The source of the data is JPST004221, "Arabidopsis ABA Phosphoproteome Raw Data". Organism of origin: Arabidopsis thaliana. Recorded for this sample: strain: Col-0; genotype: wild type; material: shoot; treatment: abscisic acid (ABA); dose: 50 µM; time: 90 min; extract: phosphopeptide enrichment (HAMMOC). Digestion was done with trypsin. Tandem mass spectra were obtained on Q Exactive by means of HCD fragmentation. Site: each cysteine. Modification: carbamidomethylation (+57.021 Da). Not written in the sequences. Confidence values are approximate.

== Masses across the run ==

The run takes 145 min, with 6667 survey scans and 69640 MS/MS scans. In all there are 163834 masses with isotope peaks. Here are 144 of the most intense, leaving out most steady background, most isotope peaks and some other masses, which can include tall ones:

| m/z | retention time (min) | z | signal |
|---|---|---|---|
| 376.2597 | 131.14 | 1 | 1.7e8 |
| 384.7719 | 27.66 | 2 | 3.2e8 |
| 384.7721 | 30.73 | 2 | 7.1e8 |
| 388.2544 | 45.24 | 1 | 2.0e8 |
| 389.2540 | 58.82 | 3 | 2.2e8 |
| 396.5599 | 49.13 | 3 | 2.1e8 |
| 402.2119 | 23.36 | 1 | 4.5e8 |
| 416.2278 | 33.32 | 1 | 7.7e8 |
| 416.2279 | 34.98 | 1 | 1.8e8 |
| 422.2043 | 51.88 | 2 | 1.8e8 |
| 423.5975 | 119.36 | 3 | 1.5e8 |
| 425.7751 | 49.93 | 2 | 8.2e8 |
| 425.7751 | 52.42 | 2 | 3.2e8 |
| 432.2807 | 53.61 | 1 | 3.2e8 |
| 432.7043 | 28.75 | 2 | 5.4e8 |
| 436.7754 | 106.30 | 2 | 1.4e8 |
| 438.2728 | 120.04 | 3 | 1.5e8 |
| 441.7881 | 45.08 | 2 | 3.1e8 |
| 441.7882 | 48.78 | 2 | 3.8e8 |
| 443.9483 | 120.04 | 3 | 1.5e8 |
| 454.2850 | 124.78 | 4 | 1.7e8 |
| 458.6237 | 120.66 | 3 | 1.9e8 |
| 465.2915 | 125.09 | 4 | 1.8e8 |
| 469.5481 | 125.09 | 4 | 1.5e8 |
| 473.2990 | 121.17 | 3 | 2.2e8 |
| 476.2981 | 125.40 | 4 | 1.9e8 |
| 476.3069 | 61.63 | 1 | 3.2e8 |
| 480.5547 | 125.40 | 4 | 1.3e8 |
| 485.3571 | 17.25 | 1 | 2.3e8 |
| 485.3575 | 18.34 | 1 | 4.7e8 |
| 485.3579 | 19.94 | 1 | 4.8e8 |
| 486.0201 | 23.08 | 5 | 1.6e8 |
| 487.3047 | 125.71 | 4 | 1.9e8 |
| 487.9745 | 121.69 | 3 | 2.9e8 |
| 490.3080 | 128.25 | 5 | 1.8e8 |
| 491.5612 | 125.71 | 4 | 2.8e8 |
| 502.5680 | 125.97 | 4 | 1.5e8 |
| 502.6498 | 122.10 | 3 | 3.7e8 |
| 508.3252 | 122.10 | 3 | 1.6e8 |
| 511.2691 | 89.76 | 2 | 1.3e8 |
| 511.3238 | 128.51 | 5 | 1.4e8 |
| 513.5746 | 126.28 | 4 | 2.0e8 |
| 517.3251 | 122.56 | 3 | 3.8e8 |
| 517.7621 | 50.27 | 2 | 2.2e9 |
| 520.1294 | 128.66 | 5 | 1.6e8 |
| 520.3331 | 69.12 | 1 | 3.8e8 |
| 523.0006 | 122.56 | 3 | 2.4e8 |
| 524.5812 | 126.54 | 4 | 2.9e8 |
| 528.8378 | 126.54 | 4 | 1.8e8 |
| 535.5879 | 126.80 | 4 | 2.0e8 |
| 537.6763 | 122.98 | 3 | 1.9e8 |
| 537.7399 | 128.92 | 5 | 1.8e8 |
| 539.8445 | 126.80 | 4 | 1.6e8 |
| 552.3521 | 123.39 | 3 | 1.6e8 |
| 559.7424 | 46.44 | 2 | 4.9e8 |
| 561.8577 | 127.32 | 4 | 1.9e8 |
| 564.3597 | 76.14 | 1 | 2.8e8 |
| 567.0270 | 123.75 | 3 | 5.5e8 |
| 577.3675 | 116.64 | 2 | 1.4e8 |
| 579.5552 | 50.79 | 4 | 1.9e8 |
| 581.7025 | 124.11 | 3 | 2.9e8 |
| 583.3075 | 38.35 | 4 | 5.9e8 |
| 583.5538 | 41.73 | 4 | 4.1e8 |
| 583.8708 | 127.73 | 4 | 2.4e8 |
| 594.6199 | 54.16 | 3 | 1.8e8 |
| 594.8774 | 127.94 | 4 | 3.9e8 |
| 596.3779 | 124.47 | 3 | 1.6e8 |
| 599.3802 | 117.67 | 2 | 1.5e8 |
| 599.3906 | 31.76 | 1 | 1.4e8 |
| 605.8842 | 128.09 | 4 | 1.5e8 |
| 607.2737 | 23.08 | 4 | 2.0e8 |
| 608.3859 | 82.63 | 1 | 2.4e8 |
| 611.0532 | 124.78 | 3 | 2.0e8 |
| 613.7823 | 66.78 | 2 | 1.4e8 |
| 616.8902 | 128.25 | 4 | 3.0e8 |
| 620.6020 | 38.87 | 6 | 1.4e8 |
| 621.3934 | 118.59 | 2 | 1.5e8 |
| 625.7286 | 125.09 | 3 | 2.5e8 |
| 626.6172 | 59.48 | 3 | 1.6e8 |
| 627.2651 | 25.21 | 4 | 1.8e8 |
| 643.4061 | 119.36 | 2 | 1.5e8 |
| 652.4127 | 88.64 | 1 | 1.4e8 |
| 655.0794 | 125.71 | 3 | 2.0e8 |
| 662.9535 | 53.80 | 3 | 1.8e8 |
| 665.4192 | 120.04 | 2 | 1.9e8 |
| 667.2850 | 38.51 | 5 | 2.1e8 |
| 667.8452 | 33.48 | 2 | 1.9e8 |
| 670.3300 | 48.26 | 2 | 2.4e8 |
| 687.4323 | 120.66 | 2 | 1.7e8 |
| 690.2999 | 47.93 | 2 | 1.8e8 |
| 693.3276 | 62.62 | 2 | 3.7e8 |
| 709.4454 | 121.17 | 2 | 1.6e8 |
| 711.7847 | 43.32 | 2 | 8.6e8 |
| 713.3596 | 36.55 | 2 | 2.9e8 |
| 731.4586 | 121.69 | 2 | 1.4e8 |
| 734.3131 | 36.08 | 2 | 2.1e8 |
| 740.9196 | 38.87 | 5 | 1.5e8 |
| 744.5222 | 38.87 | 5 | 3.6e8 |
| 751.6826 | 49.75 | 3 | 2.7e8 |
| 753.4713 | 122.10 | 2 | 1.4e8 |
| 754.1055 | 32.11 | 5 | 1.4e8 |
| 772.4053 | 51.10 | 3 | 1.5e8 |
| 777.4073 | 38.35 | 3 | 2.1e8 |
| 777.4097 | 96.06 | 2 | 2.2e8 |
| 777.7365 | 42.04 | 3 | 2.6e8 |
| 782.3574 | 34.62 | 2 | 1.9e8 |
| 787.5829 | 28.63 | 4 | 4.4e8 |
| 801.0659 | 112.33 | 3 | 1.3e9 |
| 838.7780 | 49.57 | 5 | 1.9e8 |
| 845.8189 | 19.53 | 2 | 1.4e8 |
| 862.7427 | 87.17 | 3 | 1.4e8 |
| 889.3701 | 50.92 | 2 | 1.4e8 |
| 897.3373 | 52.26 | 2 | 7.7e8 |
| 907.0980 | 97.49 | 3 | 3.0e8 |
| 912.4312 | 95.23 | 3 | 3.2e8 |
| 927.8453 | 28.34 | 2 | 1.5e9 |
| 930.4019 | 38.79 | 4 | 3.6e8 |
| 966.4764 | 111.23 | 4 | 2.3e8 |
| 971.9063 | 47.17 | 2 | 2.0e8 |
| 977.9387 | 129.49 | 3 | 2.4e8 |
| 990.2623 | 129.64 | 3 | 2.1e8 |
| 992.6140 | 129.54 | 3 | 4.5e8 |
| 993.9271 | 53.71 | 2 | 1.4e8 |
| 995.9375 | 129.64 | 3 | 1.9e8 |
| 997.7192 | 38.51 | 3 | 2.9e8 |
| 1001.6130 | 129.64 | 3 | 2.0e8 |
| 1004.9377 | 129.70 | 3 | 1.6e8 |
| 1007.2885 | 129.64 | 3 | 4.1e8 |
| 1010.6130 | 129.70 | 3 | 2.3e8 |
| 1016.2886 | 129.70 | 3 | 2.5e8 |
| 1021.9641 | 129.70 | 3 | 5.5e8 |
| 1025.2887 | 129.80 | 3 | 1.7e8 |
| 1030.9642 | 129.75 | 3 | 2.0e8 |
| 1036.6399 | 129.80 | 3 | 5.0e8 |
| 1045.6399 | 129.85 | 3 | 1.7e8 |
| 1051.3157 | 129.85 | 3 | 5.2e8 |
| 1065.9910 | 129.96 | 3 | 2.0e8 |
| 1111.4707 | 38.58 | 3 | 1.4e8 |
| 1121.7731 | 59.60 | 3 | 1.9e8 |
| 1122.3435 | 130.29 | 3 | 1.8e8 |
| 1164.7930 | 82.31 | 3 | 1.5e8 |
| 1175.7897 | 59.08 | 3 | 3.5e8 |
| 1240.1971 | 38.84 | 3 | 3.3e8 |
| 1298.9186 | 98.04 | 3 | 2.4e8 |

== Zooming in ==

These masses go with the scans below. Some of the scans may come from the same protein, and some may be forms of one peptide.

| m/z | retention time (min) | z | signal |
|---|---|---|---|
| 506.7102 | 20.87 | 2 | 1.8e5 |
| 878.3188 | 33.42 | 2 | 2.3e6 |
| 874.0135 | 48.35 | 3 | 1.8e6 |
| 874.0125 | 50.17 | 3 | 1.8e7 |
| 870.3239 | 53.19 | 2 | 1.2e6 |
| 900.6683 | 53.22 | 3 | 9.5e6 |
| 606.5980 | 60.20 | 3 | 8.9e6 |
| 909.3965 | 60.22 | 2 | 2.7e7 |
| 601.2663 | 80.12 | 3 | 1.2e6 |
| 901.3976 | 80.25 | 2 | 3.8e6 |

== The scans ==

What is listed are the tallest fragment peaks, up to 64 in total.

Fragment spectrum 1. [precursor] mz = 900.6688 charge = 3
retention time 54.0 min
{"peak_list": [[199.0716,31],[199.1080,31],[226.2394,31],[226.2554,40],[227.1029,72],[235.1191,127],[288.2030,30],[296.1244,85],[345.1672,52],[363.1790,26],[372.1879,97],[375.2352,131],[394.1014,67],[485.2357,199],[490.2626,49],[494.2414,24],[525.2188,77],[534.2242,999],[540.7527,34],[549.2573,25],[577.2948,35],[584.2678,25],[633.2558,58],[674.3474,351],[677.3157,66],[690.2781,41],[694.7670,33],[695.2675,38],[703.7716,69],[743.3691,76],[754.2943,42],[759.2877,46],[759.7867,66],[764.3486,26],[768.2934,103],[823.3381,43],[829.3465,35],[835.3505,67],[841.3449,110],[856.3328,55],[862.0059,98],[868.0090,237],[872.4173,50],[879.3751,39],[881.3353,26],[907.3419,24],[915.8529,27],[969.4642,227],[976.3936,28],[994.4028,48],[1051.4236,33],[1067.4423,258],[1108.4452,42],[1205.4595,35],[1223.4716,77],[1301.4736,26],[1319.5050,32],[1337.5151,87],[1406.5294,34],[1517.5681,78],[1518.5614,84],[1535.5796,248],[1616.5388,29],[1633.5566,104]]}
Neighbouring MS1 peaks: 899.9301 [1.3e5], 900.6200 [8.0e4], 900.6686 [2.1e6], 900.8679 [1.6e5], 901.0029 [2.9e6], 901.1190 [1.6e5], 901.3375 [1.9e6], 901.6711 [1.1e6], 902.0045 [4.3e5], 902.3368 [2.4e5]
Assignments:
EP-CO internal	199.11
EP internal	227.10
b2	235.12
y2	288.20
b3-H2O	345.17
b3	363.18
y7-H3PO4 2+	372.19
y3	375.24
S[Phospho]EP internal	394.10
y9-H3PO4 2+	485.24
y4	490.26
y9-H2O 2+	525.22
y9 2+	534.22
b4	549.26
y5	577.29
y11-H3PO4 2+	633.26
y6	674.35
b5	677.32
y12-H3PO4 2+	690.28
b13-H3PO4 2+	703.77
y7-H3PO4	743.37
b6	764.35
b14-H3PO4 2+	768.29
y7-H2O	823.34
y7	841.34
precursor-H3PO4 3+	868.01
y8-H3PO4	872.42
b7	879.38
b16-H3PO4 2+	881.34
y9-H3PO4	969.46
b8-H2O	976.39
b8	994.40
b9	1051.42
y9	1067.44
b10	1108.45
b11-H2O	1205.46
b11	1223.47
b12-H2O	1319.51
b12	1337.52
b13-H3PO4	1406.53
b14-H3PO4	1535.58
b14-NH3	1616.54
b14	1633.56
ID: HPQWQSDDGGDNS[Phospho]EPES[Phospho]PSDSLR
Reliability: 99%
Competing matches: n/a
Source protein: Sucrose-phosphate synthase 1 (SPS1, Q94BT0)

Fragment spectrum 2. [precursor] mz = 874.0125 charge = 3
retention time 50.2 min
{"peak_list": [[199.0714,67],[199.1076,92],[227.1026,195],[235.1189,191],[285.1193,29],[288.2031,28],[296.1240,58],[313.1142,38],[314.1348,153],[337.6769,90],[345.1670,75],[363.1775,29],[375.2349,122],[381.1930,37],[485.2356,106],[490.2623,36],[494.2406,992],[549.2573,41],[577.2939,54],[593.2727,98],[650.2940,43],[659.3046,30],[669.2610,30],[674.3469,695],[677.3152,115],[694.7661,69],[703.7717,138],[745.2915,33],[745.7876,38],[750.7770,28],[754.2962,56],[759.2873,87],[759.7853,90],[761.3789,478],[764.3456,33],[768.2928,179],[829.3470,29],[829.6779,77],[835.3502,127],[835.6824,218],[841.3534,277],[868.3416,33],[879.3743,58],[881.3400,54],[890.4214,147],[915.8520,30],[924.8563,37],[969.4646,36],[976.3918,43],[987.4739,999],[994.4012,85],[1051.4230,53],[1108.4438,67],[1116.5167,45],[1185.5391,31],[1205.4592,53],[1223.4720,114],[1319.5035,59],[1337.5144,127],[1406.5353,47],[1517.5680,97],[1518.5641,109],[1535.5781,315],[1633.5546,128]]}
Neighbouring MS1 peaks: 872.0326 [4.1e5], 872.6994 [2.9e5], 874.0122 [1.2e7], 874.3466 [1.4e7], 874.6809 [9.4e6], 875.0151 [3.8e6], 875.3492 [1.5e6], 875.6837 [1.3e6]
Relative to scan 1, this peptide measures about 79.97 Da lighter. The peaks in common include scan 1's b11, b12, b14, y2, y3, y4, y5 and y6. Shifted by that mass, divided by the ion's charge: scan 1's y7 to 761.38, y9 to 987.47, y9 2+ to 494.24.
Assignments:
EP-CO internal	199.11
EP internal	227.10
b2	235.12
y2	288.20
PES-H2O internal	296.12
PES internal	314.13
y6 2+	337.68
b3-H2O	345.17
b3	363.18
y3	375.23
y7 2+	381.19
y9-H2O 2+	485.24
y4	490.26
y9 2+	494.24
b4	549.26
y5	577.29
y11-H3PO4 2+	593.27
y12-H3PO4 2+	650.29
b5-H2O	659.30
b12 2+	669.26
y6	674.35
b5	677.32
b13-H3PO4 2+	703.77
y7	761.38
b6	764.35
b14-H3PO4 2+	768.29
precursor-H3PO4 3+	841.35
precursor-NH3 3+	868.34
b7	879.37
b16-H3PO4 2+	881.34
y8	890.42
b17-H3PO4 2+	924.86
y9-H2O	969.46
b8-H2O	976.39
y9	987.47
b8	994.40
b9	1051.42
b10	1108.44
y10	1116.52
y11-H3PO4	1185.54
b11-H2O	1205.46
b11	1223.47
b12-H2O	1319.50
b12	1337.51
b13-H3PO4	1406.54
b14-H3PO4	1535.58
b14	1633.55
ID: HPQWQSDDGGDNS[Phospho]EPESPSDSLR
Reliability: 99%
Competing matches: n/a
Source protein: Sucrose-phosphate synthase 1 (SPS1, Q94BT0)

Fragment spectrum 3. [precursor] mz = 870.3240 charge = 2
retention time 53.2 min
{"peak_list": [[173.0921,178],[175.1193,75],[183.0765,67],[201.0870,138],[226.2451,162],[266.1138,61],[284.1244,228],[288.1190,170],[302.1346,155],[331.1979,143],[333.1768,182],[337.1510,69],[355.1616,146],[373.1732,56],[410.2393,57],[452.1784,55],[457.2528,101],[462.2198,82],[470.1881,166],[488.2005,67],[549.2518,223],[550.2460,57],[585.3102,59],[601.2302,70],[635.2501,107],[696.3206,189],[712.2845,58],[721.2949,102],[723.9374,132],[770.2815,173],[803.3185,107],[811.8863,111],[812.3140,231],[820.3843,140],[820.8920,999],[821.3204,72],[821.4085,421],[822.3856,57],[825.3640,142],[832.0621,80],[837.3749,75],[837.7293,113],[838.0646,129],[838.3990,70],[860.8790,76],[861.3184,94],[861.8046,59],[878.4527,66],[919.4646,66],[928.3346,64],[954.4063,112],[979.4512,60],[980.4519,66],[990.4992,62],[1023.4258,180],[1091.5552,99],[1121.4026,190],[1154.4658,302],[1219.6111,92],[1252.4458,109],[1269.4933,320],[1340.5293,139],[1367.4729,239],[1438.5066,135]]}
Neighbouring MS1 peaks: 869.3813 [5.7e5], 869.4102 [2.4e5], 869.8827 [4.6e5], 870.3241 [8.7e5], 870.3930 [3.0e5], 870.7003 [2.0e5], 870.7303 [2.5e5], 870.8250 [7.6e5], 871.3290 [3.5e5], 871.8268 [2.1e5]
Assignments:
a2	173.09
b2-H2O	183.08
b2	201.09
b3-H2O	284.12
TAD internal	288.12
b3	302.13
y3	333.18
b4-H2O	355.16
b4	373.17
y4	462.22
b5-H2O	470.19
b5	488.20
y5	549.25
b6-H2O	601.23
y11-H3PO4 2+	635.25
y6	696.32
y13-H3PO4 2+	721.29
y13 2+	770.28
y7	825.36
precursor-H2O 2+	861.32
precursor-NH3 2+	861.80
y8	954.41
y9-H3PO4	1023.43
y9	1121.40
y10-H3PO4	1154.47
y10	1252.45
y11-H3PO4	1269.49
y12-H3PO4	1340.53
y11	1367.47
y12	1438.51
ID: EATADMS[Phospho]EEFSEGEK
Reliability: 99%
Competing matches: n/a
Source protein: Sucrose-phosphate synthase 1 (SPS1, Q94BT0)

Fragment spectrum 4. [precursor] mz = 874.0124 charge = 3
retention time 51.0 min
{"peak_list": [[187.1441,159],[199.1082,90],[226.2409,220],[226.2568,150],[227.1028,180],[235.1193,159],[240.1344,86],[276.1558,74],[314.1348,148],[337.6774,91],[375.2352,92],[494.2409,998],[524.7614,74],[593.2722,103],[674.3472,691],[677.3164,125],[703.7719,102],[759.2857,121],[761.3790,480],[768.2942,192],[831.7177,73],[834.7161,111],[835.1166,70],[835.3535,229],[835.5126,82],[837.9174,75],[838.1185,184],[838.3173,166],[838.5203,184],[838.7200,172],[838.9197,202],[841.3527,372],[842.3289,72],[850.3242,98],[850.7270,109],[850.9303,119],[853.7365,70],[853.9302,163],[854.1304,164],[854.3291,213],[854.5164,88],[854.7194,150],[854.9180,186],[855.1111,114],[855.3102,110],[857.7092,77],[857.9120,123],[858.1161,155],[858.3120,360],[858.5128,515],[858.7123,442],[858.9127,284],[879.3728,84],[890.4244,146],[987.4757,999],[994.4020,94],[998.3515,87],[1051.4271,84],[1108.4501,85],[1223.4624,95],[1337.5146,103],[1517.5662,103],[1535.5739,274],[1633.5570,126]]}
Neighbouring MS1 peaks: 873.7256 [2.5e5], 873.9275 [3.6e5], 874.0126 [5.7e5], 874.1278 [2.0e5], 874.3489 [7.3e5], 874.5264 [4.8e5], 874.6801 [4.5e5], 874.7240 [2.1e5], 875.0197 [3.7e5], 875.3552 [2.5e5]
The same precursor as scan 2. Shared peaks include scan 2's b14, y3, y6, y6 2+, y7, y8, y9 and y9 2+.
Assignments:
EP-CO internal	199.11
EP internal	227.10
b2	235.12
PES internal	314.13
y6 2+	337.68
y3	375.24
y9 2+	494.24
y11-H3PO4 2+	593.27
y6	674.35
b5	677.32
b13-H3PO4 2+	703.77
y7	761.38
b14-H3PO4 2+	768.29
precursor-H3PO4 3+	841.35
b7	879.37
y8	890.42
y9	987.48
b8	994.40
b9	1051.43
b10	1108.45
b11	1223.46
b12	1337.51
b14-H3PO4	1535.57
b14	1633.56
ID: HPQWQSDDGGDNS[Phospho]EPESPSDSLR
Reliability: 99%
Competing matches: n/a
Source protein: Sucrose-phosphate synthase 1 (SPS1, Q94BT0)

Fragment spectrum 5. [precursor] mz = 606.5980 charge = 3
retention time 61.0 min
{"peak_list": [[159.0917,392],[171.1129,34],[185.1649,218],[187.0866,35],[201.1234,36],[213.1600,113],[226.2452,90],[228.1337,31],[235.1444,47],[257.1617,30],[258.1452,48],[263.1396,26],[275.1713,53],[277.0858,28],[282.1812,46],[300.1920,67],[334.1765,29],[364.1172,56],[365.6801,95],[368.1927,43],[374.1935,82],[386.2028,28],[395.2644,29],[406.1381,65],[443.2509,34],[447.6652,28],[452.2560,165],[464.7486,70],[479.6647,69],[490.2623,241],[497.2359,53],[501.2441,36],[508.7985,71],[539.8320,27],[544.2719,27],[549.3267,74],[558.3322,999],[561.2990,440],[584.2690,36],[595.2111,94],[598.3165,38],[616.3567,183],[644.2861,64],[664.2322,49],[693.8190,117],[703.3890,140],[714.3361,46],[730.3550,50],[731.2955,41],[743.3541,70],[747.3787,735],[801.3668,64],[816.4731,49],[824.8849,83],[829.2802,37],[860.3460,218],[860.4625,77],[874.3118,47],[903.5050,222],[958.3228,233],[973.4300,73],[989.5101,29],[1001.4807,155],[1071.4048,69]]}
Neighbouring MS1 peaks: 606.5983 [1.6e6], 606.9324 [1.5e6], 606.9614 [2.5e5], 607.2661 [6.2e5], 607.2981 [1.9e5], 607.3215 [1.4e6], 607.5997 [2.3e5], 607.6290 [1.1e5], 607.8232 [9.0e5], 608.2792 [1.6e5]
Assignments:
immonium W	159.09
b2	228.13
y2-H2O	257.16
y2-NH3	258.15
y2	275.17
M[Oxidation]E internal	277.09
ESM[Oxidation] internal	364.12
y6-NH3 2+	365.68
b4-H3PO4	368.19
y6 2+	374.19
y3-NH3	386.20
y4	490.26
b5-H3PO4	497.24
y5-NH3	544.27
y5	561.30
b6-H3PO4	584.27
b5	595.21
b6-H2O	664.23
y6-NH3	730.36
y6	747.38
b7	829.28
b8-H3PO4	860.35
y7	860.46
b8	958.32
b9-H3PO4	973.43
y8	989.51
b9	1071.40
ID: INS[Phospho]AESM[Oxidation]ELWASQQK
Reliability: 99%
Competing matches: n/a
Source protein: Sucrose-phosphate synthase 1 (SPS1, Q94BT0)

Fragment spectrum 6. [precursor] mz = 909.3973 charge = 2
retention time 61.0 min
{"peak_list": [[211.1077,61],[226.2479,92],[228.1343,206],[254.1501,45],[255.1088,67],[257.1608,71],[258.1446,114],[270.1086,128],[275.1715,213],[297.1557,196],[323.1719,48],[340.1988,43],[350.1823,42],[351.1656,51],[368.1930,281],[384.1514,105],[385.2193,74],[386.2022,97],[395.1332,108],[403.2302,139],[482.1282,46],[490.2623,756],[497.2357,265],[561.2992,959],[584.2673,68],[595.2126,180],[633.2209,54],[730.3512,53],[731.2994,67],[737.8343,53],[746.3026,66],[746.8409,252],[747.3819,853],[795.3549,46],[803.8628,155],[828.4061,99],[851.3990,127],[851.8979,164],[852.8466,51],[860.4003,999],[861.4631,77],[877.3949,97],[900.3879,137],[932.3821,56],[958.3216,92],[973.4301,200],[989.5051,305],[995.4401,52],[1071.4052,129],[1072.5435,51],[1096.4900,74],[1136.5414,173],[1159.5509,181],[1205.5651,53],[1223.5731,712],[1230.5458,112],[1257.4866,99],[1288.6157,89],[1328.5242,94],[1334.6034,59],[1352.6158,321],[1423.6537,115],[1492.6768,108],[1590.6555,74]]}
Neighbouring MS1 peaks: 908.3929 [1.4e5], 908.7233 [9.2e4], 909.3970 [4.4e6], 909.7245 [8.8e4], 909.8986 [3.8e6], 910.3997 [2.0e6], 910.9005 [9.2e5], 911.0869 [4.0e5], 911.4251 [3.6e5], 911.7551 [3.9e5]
The same neutral mass as scan 5, at another charge and at about the same time. Shared peaks include scan 5's b5, b8, b9, y2, y4, y5, y6 and y8.
Assignments:
b2-NH3	211.11
b2	228.13
y2-H2O	257.16
y2-NH3	258.14
y2	275.17
b3-H3PO4	297.16
b4-H3PO4	368.19
y3-H2O	385.22
y3-NH3	386.20
b3	395.13
y3	403.23
NS[Phospho]AE internal	482.13
y4	490.26
b5-H3PO4	497.24
y5	561.30
b6-H3PO4	584.27
b5	595.21
y6-NH3	730.35
b7-H3PO4	731.30
y13-H3PO4 2+	746.84
y6	747.38
y14-H3PO4 2+	803.86
y14 2+	852.85
precursor-H3PO4 2+	860.40
precursor-CH4SO 2+	877.39
precursor-H2O 2+	900.39
b8	958.32
b9-H3PO4	973.43
y8	989.51
b9	1071.41
y9-CH4SO	1072.54
y9	1136.54
y10-H2O	1205.57
y10	1223.57
b11-H3PO4	1230.55
b10	1257.49
y11-CH4SO	1288.62
b11	1328.52
y11-H2O	1334.60
y11	1352.62
y12	1423.65
y13-H3PO4	1492.68
y13	1590.66
ID: INS[Phospho]AESM[Oxidation]ELWASQQK
Reliability: 99%
Competing matches: n/a
Source protein: Sucrose-phosphate synthase 1 (SPS1, Q94BT0)

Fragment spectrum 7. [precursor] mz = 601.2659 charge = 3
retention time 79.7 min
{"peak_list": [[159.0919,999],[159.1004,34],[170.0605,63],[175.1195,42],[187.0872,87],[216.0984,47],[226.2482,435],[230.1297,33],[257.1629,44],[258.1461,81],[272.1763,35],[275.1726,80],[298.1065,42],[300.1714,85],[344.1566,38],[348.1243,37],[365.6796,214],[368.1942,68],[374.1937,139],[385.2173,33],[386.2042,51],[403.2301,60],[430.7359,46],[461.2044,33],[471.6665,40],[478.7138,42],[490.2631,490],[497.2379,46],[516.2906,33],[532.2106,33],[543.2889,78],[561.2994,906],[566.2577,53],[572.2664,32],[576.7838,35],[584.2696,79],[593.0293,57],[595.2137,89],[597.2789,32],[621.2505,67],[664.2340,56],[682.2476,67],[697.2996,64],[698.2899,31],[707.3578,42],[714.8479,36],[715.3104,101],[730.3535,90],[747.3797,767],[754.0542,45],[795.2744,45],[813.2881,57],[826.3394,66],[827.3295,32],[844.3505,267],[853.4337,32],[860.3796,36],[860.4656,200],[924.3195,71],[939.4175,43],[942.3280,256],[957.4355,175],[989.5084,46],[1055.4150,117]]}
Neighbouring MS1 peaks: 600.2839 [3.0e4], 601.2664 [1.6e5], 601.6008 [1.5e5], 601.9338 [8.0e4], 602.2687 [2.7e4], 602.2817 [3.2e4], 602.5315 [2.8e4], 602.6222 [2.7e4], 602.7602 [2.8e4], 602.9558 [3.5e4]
Compared with scan 5, the neutral mass is about 16.00 Da lighter. Shared peaks include scan 5's b5, y2, y4, y5, y6, y6 2+, y7 and y8. Moved by the same mass: scan 5's b7 to 813.29, b8 to 942.33, b9 to 1055.42.
Assignments:
immonium W	159.09
SQ internal	216.10
y2-H2O	257.16
y2-NH3	258.15
LW-CO internal	272.18
y2	275.17
LW internal	300.17
SQQ internal	344.16
ESM internal	348.12
y6-NH3 2+	365.68
b4-H3PO4	368.19
y6 2+	374.19
y3-H2O	385.22
y3-NH3	386.20
y3	403.23
y7 2+	430.74
SMEL internal	461.20
y4	490.26
b5-H3PO4	497.24
y5-H2O	543.29
y5	561.30
b6-H3PO4	584.27
b5	595.21
b6-H2O	664.23
b6	682.25
b7-H3PO4	715.31
y6-NH3	730.35
y6	747.38
b7-H2O	795.27
b7	813.29
b8-H3PO4	844.35
y7	860.47
b8-H2O	924.32
b8	942.33
b9-H3PO4	957.44
y8	989.51
b9	1055.42
ID: INS[Phospho]AESMELWASQQK
Reliability: 99%
Competing matches: n/a
Source protein: Sucrose-phosphate synthase 1 (SPS1, Q94BT0)

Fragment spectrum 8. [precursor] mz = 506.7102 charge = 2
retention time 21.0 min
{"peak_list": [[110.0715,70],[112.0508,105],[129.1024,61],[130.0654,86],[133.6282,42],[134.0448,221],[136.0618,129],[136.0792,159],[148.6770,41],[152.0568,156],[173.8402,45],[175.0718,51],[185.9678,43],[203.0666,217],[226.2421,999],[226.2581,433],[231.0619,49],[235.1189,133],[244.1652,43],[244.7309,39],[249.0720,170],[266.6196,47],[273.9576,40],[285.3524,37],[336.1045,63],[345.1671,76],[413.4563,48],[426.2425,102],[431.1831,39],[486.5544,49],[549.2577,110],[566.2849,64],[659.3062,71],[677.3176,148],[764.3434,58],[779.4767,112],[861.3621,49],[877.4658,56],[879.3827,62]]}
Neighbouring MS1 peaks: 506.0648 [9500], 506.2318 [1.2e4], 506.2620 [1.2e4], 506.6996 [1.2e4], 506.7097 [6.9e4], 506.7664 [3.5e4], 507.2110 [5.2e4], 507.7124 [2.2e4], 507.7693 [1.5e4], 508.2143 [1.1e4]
Relative to scan 4, this peptide measures about 1607.61 Da lighter. The peaks in common include that scan's b2, b5 and b7.
Assignments:
immonium H	110.07
y1	134.04
y2-H2O	231.06
b2	235.12
y2	249.07
b4-NH3 2+	266.62
y3	336.10
b3-H2O	345.17
b7-H2O 2+	431.18
b4	549.26
b5-H2O	659.31
b5	677.32
b6	764.34
b7-H2O	861.36
b7	879.38
ID: HPQWQSDD
Reliability: 99%
Competing matches: n/a
Source protein: Sucrose-phosphate synthase 1 (SPS1, Q94BT0)

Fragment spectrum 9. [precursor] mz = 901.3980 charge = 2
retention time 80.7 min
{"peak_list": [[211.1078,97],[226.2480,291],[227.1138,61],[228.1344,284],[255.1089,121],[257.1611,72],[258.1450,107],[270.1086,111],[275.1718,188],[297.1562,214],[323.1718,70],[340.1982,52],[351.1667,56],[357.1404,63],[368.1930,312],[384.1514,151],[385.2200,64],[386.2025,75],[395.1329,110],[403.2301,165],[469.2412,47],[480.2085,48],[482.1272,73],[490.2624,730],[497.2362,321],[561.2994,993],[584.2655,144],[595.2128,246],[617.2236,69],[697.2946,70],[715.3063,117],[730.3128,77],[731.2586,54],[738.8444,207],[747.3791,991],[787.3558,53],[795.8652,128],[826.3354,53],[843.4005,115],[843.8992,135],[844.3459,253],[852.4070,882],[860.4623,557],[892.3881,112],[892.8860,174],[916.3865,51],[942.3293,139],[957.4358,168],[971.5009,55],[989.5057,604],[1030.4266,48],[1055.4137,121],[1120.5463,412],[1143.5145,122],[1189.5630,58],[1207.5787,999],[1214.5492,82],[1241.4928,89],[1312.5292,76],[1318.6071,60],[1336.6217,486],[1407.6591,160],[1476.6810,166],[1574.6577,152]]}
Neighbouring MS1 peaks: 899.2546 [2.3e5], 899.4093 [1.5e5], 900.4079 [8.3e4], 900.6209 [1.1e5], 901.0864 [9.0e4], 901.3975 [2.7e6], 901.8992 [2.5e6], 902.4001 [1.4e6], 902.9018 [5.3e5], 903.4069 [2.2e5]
Same neutral mass as scan 7, in a different charge state. The peaks in common include scan 7's b9, y2, y3, y4, y5, y6, y7 and y8.
Assignments:
b2-NH3	211.11
b2	228.13
y2-H2O	257.16
y2-NH3	258.15
y2	275.17
b3-H3PO4	297.16
b4-H3PO4	368.19
y3-H2O	385.22
y3-NH3	386.20
b3	395.13
y3	403.23
NS[Phospho]AE internal	482.13
y4	490.26
b5-H3PO4	497.24
y5	561.30
b6-H3PO4	584.27
b5	595.21
b7-H3PO4	715.31
y13-H3PO4 2+	738.84
y6	747.38
y14-H3PO4 2+	795.87
b8-H3PO4	844.35
precursor-H3PO4 2+	852.41
y7	860.46
precursor-H2O 2+	892.39
precursor-NH3 2+	892.89
b8	942.33
b9-H3PO4	957.44
y8-H2O	971.50
y8	989.51
b9	1055.41
y9	1120.55
b10-H3PO4	1143.51
y10-H2O	1189.56
y10	1207.58
b11-H3PO4	1214.55
b10	1241.49
b11	1312.53
y11-H2O	1318.61
y11	1336.62
y12	1407.66
y13-H3PO4	1476.68
y13	1574.66
ID: INS[Phospho]AESMELWASQQK
Reliability: 99%
Competing matches: n/a
Source protein: Sucrose-phosphate synthase 1 (SPS1, Q94BT0)

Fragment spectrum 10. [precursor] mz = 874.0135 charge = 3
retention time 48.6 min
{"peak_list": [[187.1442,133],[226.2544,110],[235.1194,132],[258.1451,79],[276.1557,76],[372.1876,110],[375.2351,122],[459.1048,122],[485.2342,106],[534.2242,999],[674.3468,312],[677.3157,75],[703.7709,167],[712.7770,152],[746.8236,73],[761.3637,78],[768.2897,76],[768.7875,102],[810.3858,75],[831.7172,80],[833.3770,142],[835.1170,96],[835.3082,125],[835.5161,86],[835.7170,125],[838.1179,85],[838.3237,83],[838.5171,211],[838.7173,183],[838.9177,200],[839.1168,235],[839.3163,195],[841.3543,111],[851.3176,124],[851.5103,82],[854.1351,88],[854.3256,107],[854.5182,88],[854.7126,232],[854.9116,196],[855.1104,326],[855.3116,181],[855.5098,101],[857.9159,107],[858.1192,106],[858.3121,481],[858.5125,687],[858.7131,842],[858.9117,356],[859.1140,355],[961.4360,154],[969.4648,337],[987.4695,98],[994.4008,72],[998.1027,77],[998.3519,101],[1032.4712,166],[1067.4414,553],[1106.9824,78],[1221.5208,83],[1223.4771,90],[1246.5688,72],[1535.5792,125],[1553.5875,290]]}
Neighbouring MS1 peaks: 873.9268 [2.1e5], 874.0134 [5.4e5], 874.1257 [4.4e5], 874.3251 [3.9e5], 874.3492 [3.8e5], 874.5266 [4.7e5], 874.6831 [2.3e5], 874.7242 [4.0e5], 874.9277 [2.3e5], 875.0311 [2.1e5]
Same precursor as scan 2, but 2 min earlier. A modification may sit on another residue here, which would move the fragments between the two sites. Recurring here: that scan's b2, b5, b8, b11, y3 and y6.
Assignments:
b2	235.12
y7-H3PO4 2+	372.19
y3	375.24
y9-H3PO4 2+	485.23
y9 2+	534.22
y6	674.35
b5	677.32
b13-H2O 2+	703.77
b13 2+	712.78
b14-H2O 2+	768.29
b14-NH3 2+	768.79
y9-H3PO4	969.46
b8	994.40
y9	1067.44
b11	1223.48
b14-H2O	1535.58
b14	1553.59
ID: HPQWQSDDGGDNSEPES[Phospho]PSDSLR
Reliability: 90%
Competing matches: n/a
Source protein: Sucrose-phosphate synthase 1 (SPS1, Q94BT0)

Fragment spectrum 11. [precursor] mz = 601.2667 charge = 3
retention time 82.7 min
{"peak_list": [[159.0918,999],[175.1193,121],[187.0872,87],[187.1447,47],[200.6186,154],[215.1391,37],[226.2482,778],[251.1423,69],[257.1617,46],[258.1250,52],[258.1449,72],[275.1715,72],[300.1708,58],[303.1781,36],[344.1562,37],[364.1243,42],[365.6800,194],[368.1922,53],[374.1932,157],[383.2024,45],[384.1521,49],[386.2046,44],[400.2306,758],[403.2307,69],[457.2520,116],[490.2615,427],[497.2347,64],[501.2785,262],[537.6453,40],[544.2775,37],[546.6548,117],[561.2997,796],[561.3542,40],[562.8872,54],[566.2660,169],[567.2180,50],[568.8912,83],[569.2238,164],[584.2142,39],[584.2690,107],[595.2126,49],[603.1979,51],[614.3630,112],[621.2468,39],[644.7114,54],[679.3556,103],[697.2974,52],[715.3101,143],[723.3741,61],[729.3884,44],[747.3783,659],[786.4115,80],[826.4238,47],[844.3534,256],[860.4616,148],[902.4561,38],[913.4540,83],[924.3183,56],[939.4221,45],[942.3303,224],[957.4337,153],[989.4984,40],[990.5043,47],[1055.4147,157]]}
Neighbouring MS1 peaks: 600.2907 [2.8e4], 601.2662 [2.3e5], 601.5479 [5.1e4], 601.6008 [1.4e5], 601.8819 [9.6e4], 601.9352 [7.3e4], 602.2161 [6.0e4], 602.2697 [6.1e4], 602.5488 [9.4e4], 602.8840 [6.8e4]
Same precursor as scan 7, but 3 min later. The peaks in common include scan 7's y2, y3, y4, y5, y6, y6 2+, y7 and y8.
Assignments:
immonium W	159.09
y2-H2O	257.16
WA internal	258.13
y2-NH3	258.14
y2	275.17
LW internal	300.17
SQQ internal	344.16
y6-NH3 2+	365.68
b4-H3PO4	368.19
y6 2+	374.19
y3-NH3	386.20
y3	403.23
y4	490.26
b5-H3PO4	497.23
y5-NH3	544.28
y5	561.30
a5	567.22
b6-H3PO4	584.27
b5	595.21
b7-H3PO4	715.31
y6	747.38
b8-H3PO4	844.35
y7	860.46
b8-H2O	924.32
b8	942.33
b9-H3PO4	957.43
y8	989.50
y8 isotope	990.50
b9	1055.41
ID: INS[Phospho]AESMELWASQQK
Reliability: 95%
Competing matches: n/a
Source protein: Sucrose-phosphate synthase 1 (SPS1, Q94BT0)

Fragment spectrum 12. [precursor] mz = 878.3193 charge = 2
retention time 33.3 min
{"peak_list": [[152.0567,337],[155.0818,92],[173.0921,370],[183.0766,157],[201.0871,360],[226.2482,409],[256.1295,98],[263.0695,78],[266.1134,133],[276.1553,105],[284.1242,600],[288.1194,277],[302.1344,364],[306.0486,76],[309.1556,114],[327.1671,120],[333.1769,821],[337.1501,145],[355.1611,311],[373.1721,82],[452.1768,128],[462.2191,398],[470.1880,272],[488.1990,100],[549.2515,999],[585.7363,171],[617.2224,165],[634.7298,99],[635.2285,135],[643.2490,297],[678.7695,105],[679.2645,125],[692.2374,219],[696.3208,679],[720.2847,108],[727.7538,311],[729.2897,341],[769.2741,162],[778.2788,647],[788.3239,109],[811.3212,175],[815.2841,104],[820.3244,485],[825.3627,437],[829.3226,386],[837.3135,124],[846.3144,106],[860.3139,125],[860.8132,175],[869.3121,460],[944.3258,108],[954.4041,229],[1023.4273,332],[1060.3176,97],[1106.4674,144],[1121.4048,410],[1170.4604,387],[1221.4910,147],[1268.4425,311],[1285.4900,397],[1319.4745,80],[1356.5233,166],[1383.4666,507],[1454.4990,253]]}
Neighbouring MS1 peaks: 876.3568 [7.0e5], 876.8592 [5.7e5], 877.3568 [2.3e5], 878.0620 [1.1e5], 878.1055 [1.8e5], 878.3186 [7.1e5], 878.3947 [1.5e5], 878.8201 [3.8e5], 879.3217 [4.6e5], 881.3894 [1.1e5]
Relative to scan 3, the neutral mass is about 15.99 Da heavier. Recurring here: scan 3's b5, y3, y4, y5, y6, y7, y8 and y9. Moved by the same mass, divided by the ion's charge: that scan's y10 to 1268.44, y11 to 1383.47, y12 to 1454.50, y13 2+ to 778.28.
Assignments:
a2	173.09
b2-H2O	183.08
b2	201.09
DM[Oxidation] internal	263.07
y2	276.16
b3-H2O	284.12
TAD internal	288.12
b3	302.13
y3	333.18
b4-H2O	355.16
b4	373.17
y4	462.22
b5-H2O	470.19
b5	488.20
y5	549.25
y10-H3PO4 2+	585.74
b6-H2O	617.22
b6	635.23
y11-H3PO4 2+	643.25
y12-H3PO4 2+	678.77
y11 2+	692.24
y6	696.32
y12 2+	727.75
y13-H3PO4 2+	729.29
y13-H2O 2+	769.27
y13 2+	778.28
y7	825.36
precursor-H3PO4 2+	829.32
precursor-CH4SO 2+	846.31
precursor-H2O 2+	869.31
y8	954.40
y9-H3PO4	1023.43
b9	1060.32
y9	1121.40
y10-H3PO4	1170.46
y10	1268.44
y11-H3PO4	1285.49
y11-CH4SO	1319.47
y12-H3PO4	1356.52
y11	1383.47
y12	1454.50
ID: EATADM[Oxidation]S[Phospho]EEFSEGEK
Reliability: 99%
Competing matches: n/a
Source protein: Sucrose-phosphate synthase 1 (SPS1, Q94BT0)

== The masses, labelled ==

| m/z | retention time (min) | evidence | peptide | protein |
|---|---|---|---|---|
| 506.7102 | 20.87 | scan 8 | HPQWQSDD | SPS1 |
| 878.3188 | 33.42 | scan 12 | EATADM[Oxidation]S[Phospho]EEFSEGEK | SPS1 |
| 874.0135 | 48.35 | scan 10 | HPQWQSDDGGDNSEPES[Phospho]PSDSLR | SPS1 |
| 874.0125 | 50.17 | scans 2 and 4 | HPQWQSDDGGDNS[Phospho]EPESPSDSLR | SPS1 |
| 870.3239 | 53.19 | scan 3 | EATADMS[Phospho]EEFSEGEK | SPS1 |
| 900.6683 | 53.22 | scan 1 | HPQWQSDDGGDNS[Phospho]EPES[Phospho]PSDSLR | SPS1 |
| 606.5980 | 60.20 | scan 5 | INS[Phospho]AESM[Oxidation]ELWASQQK | SPS1 |
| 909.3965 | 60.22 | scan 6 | INS[Phospho]AESM[Oxidation]ELWASQQK | SPS1 |
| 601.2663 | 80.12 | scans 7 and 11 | INS[Phospho]AESMELWASQQK | SPS1 |
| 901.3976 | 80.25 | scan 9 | INS[Phospho]AESMELWASQQK | SPS1 |

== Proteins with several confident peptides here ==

- Scans 1, 2, 3, 4, 5, 6, 7, 8, 9, 10, 11 and 12: 4 peptides of Sucrose-phosphate synthase 1 (SPS1, Q94BT0). These scans cover residues 115-129, 150-164 and 672-694 of its 1043 residues.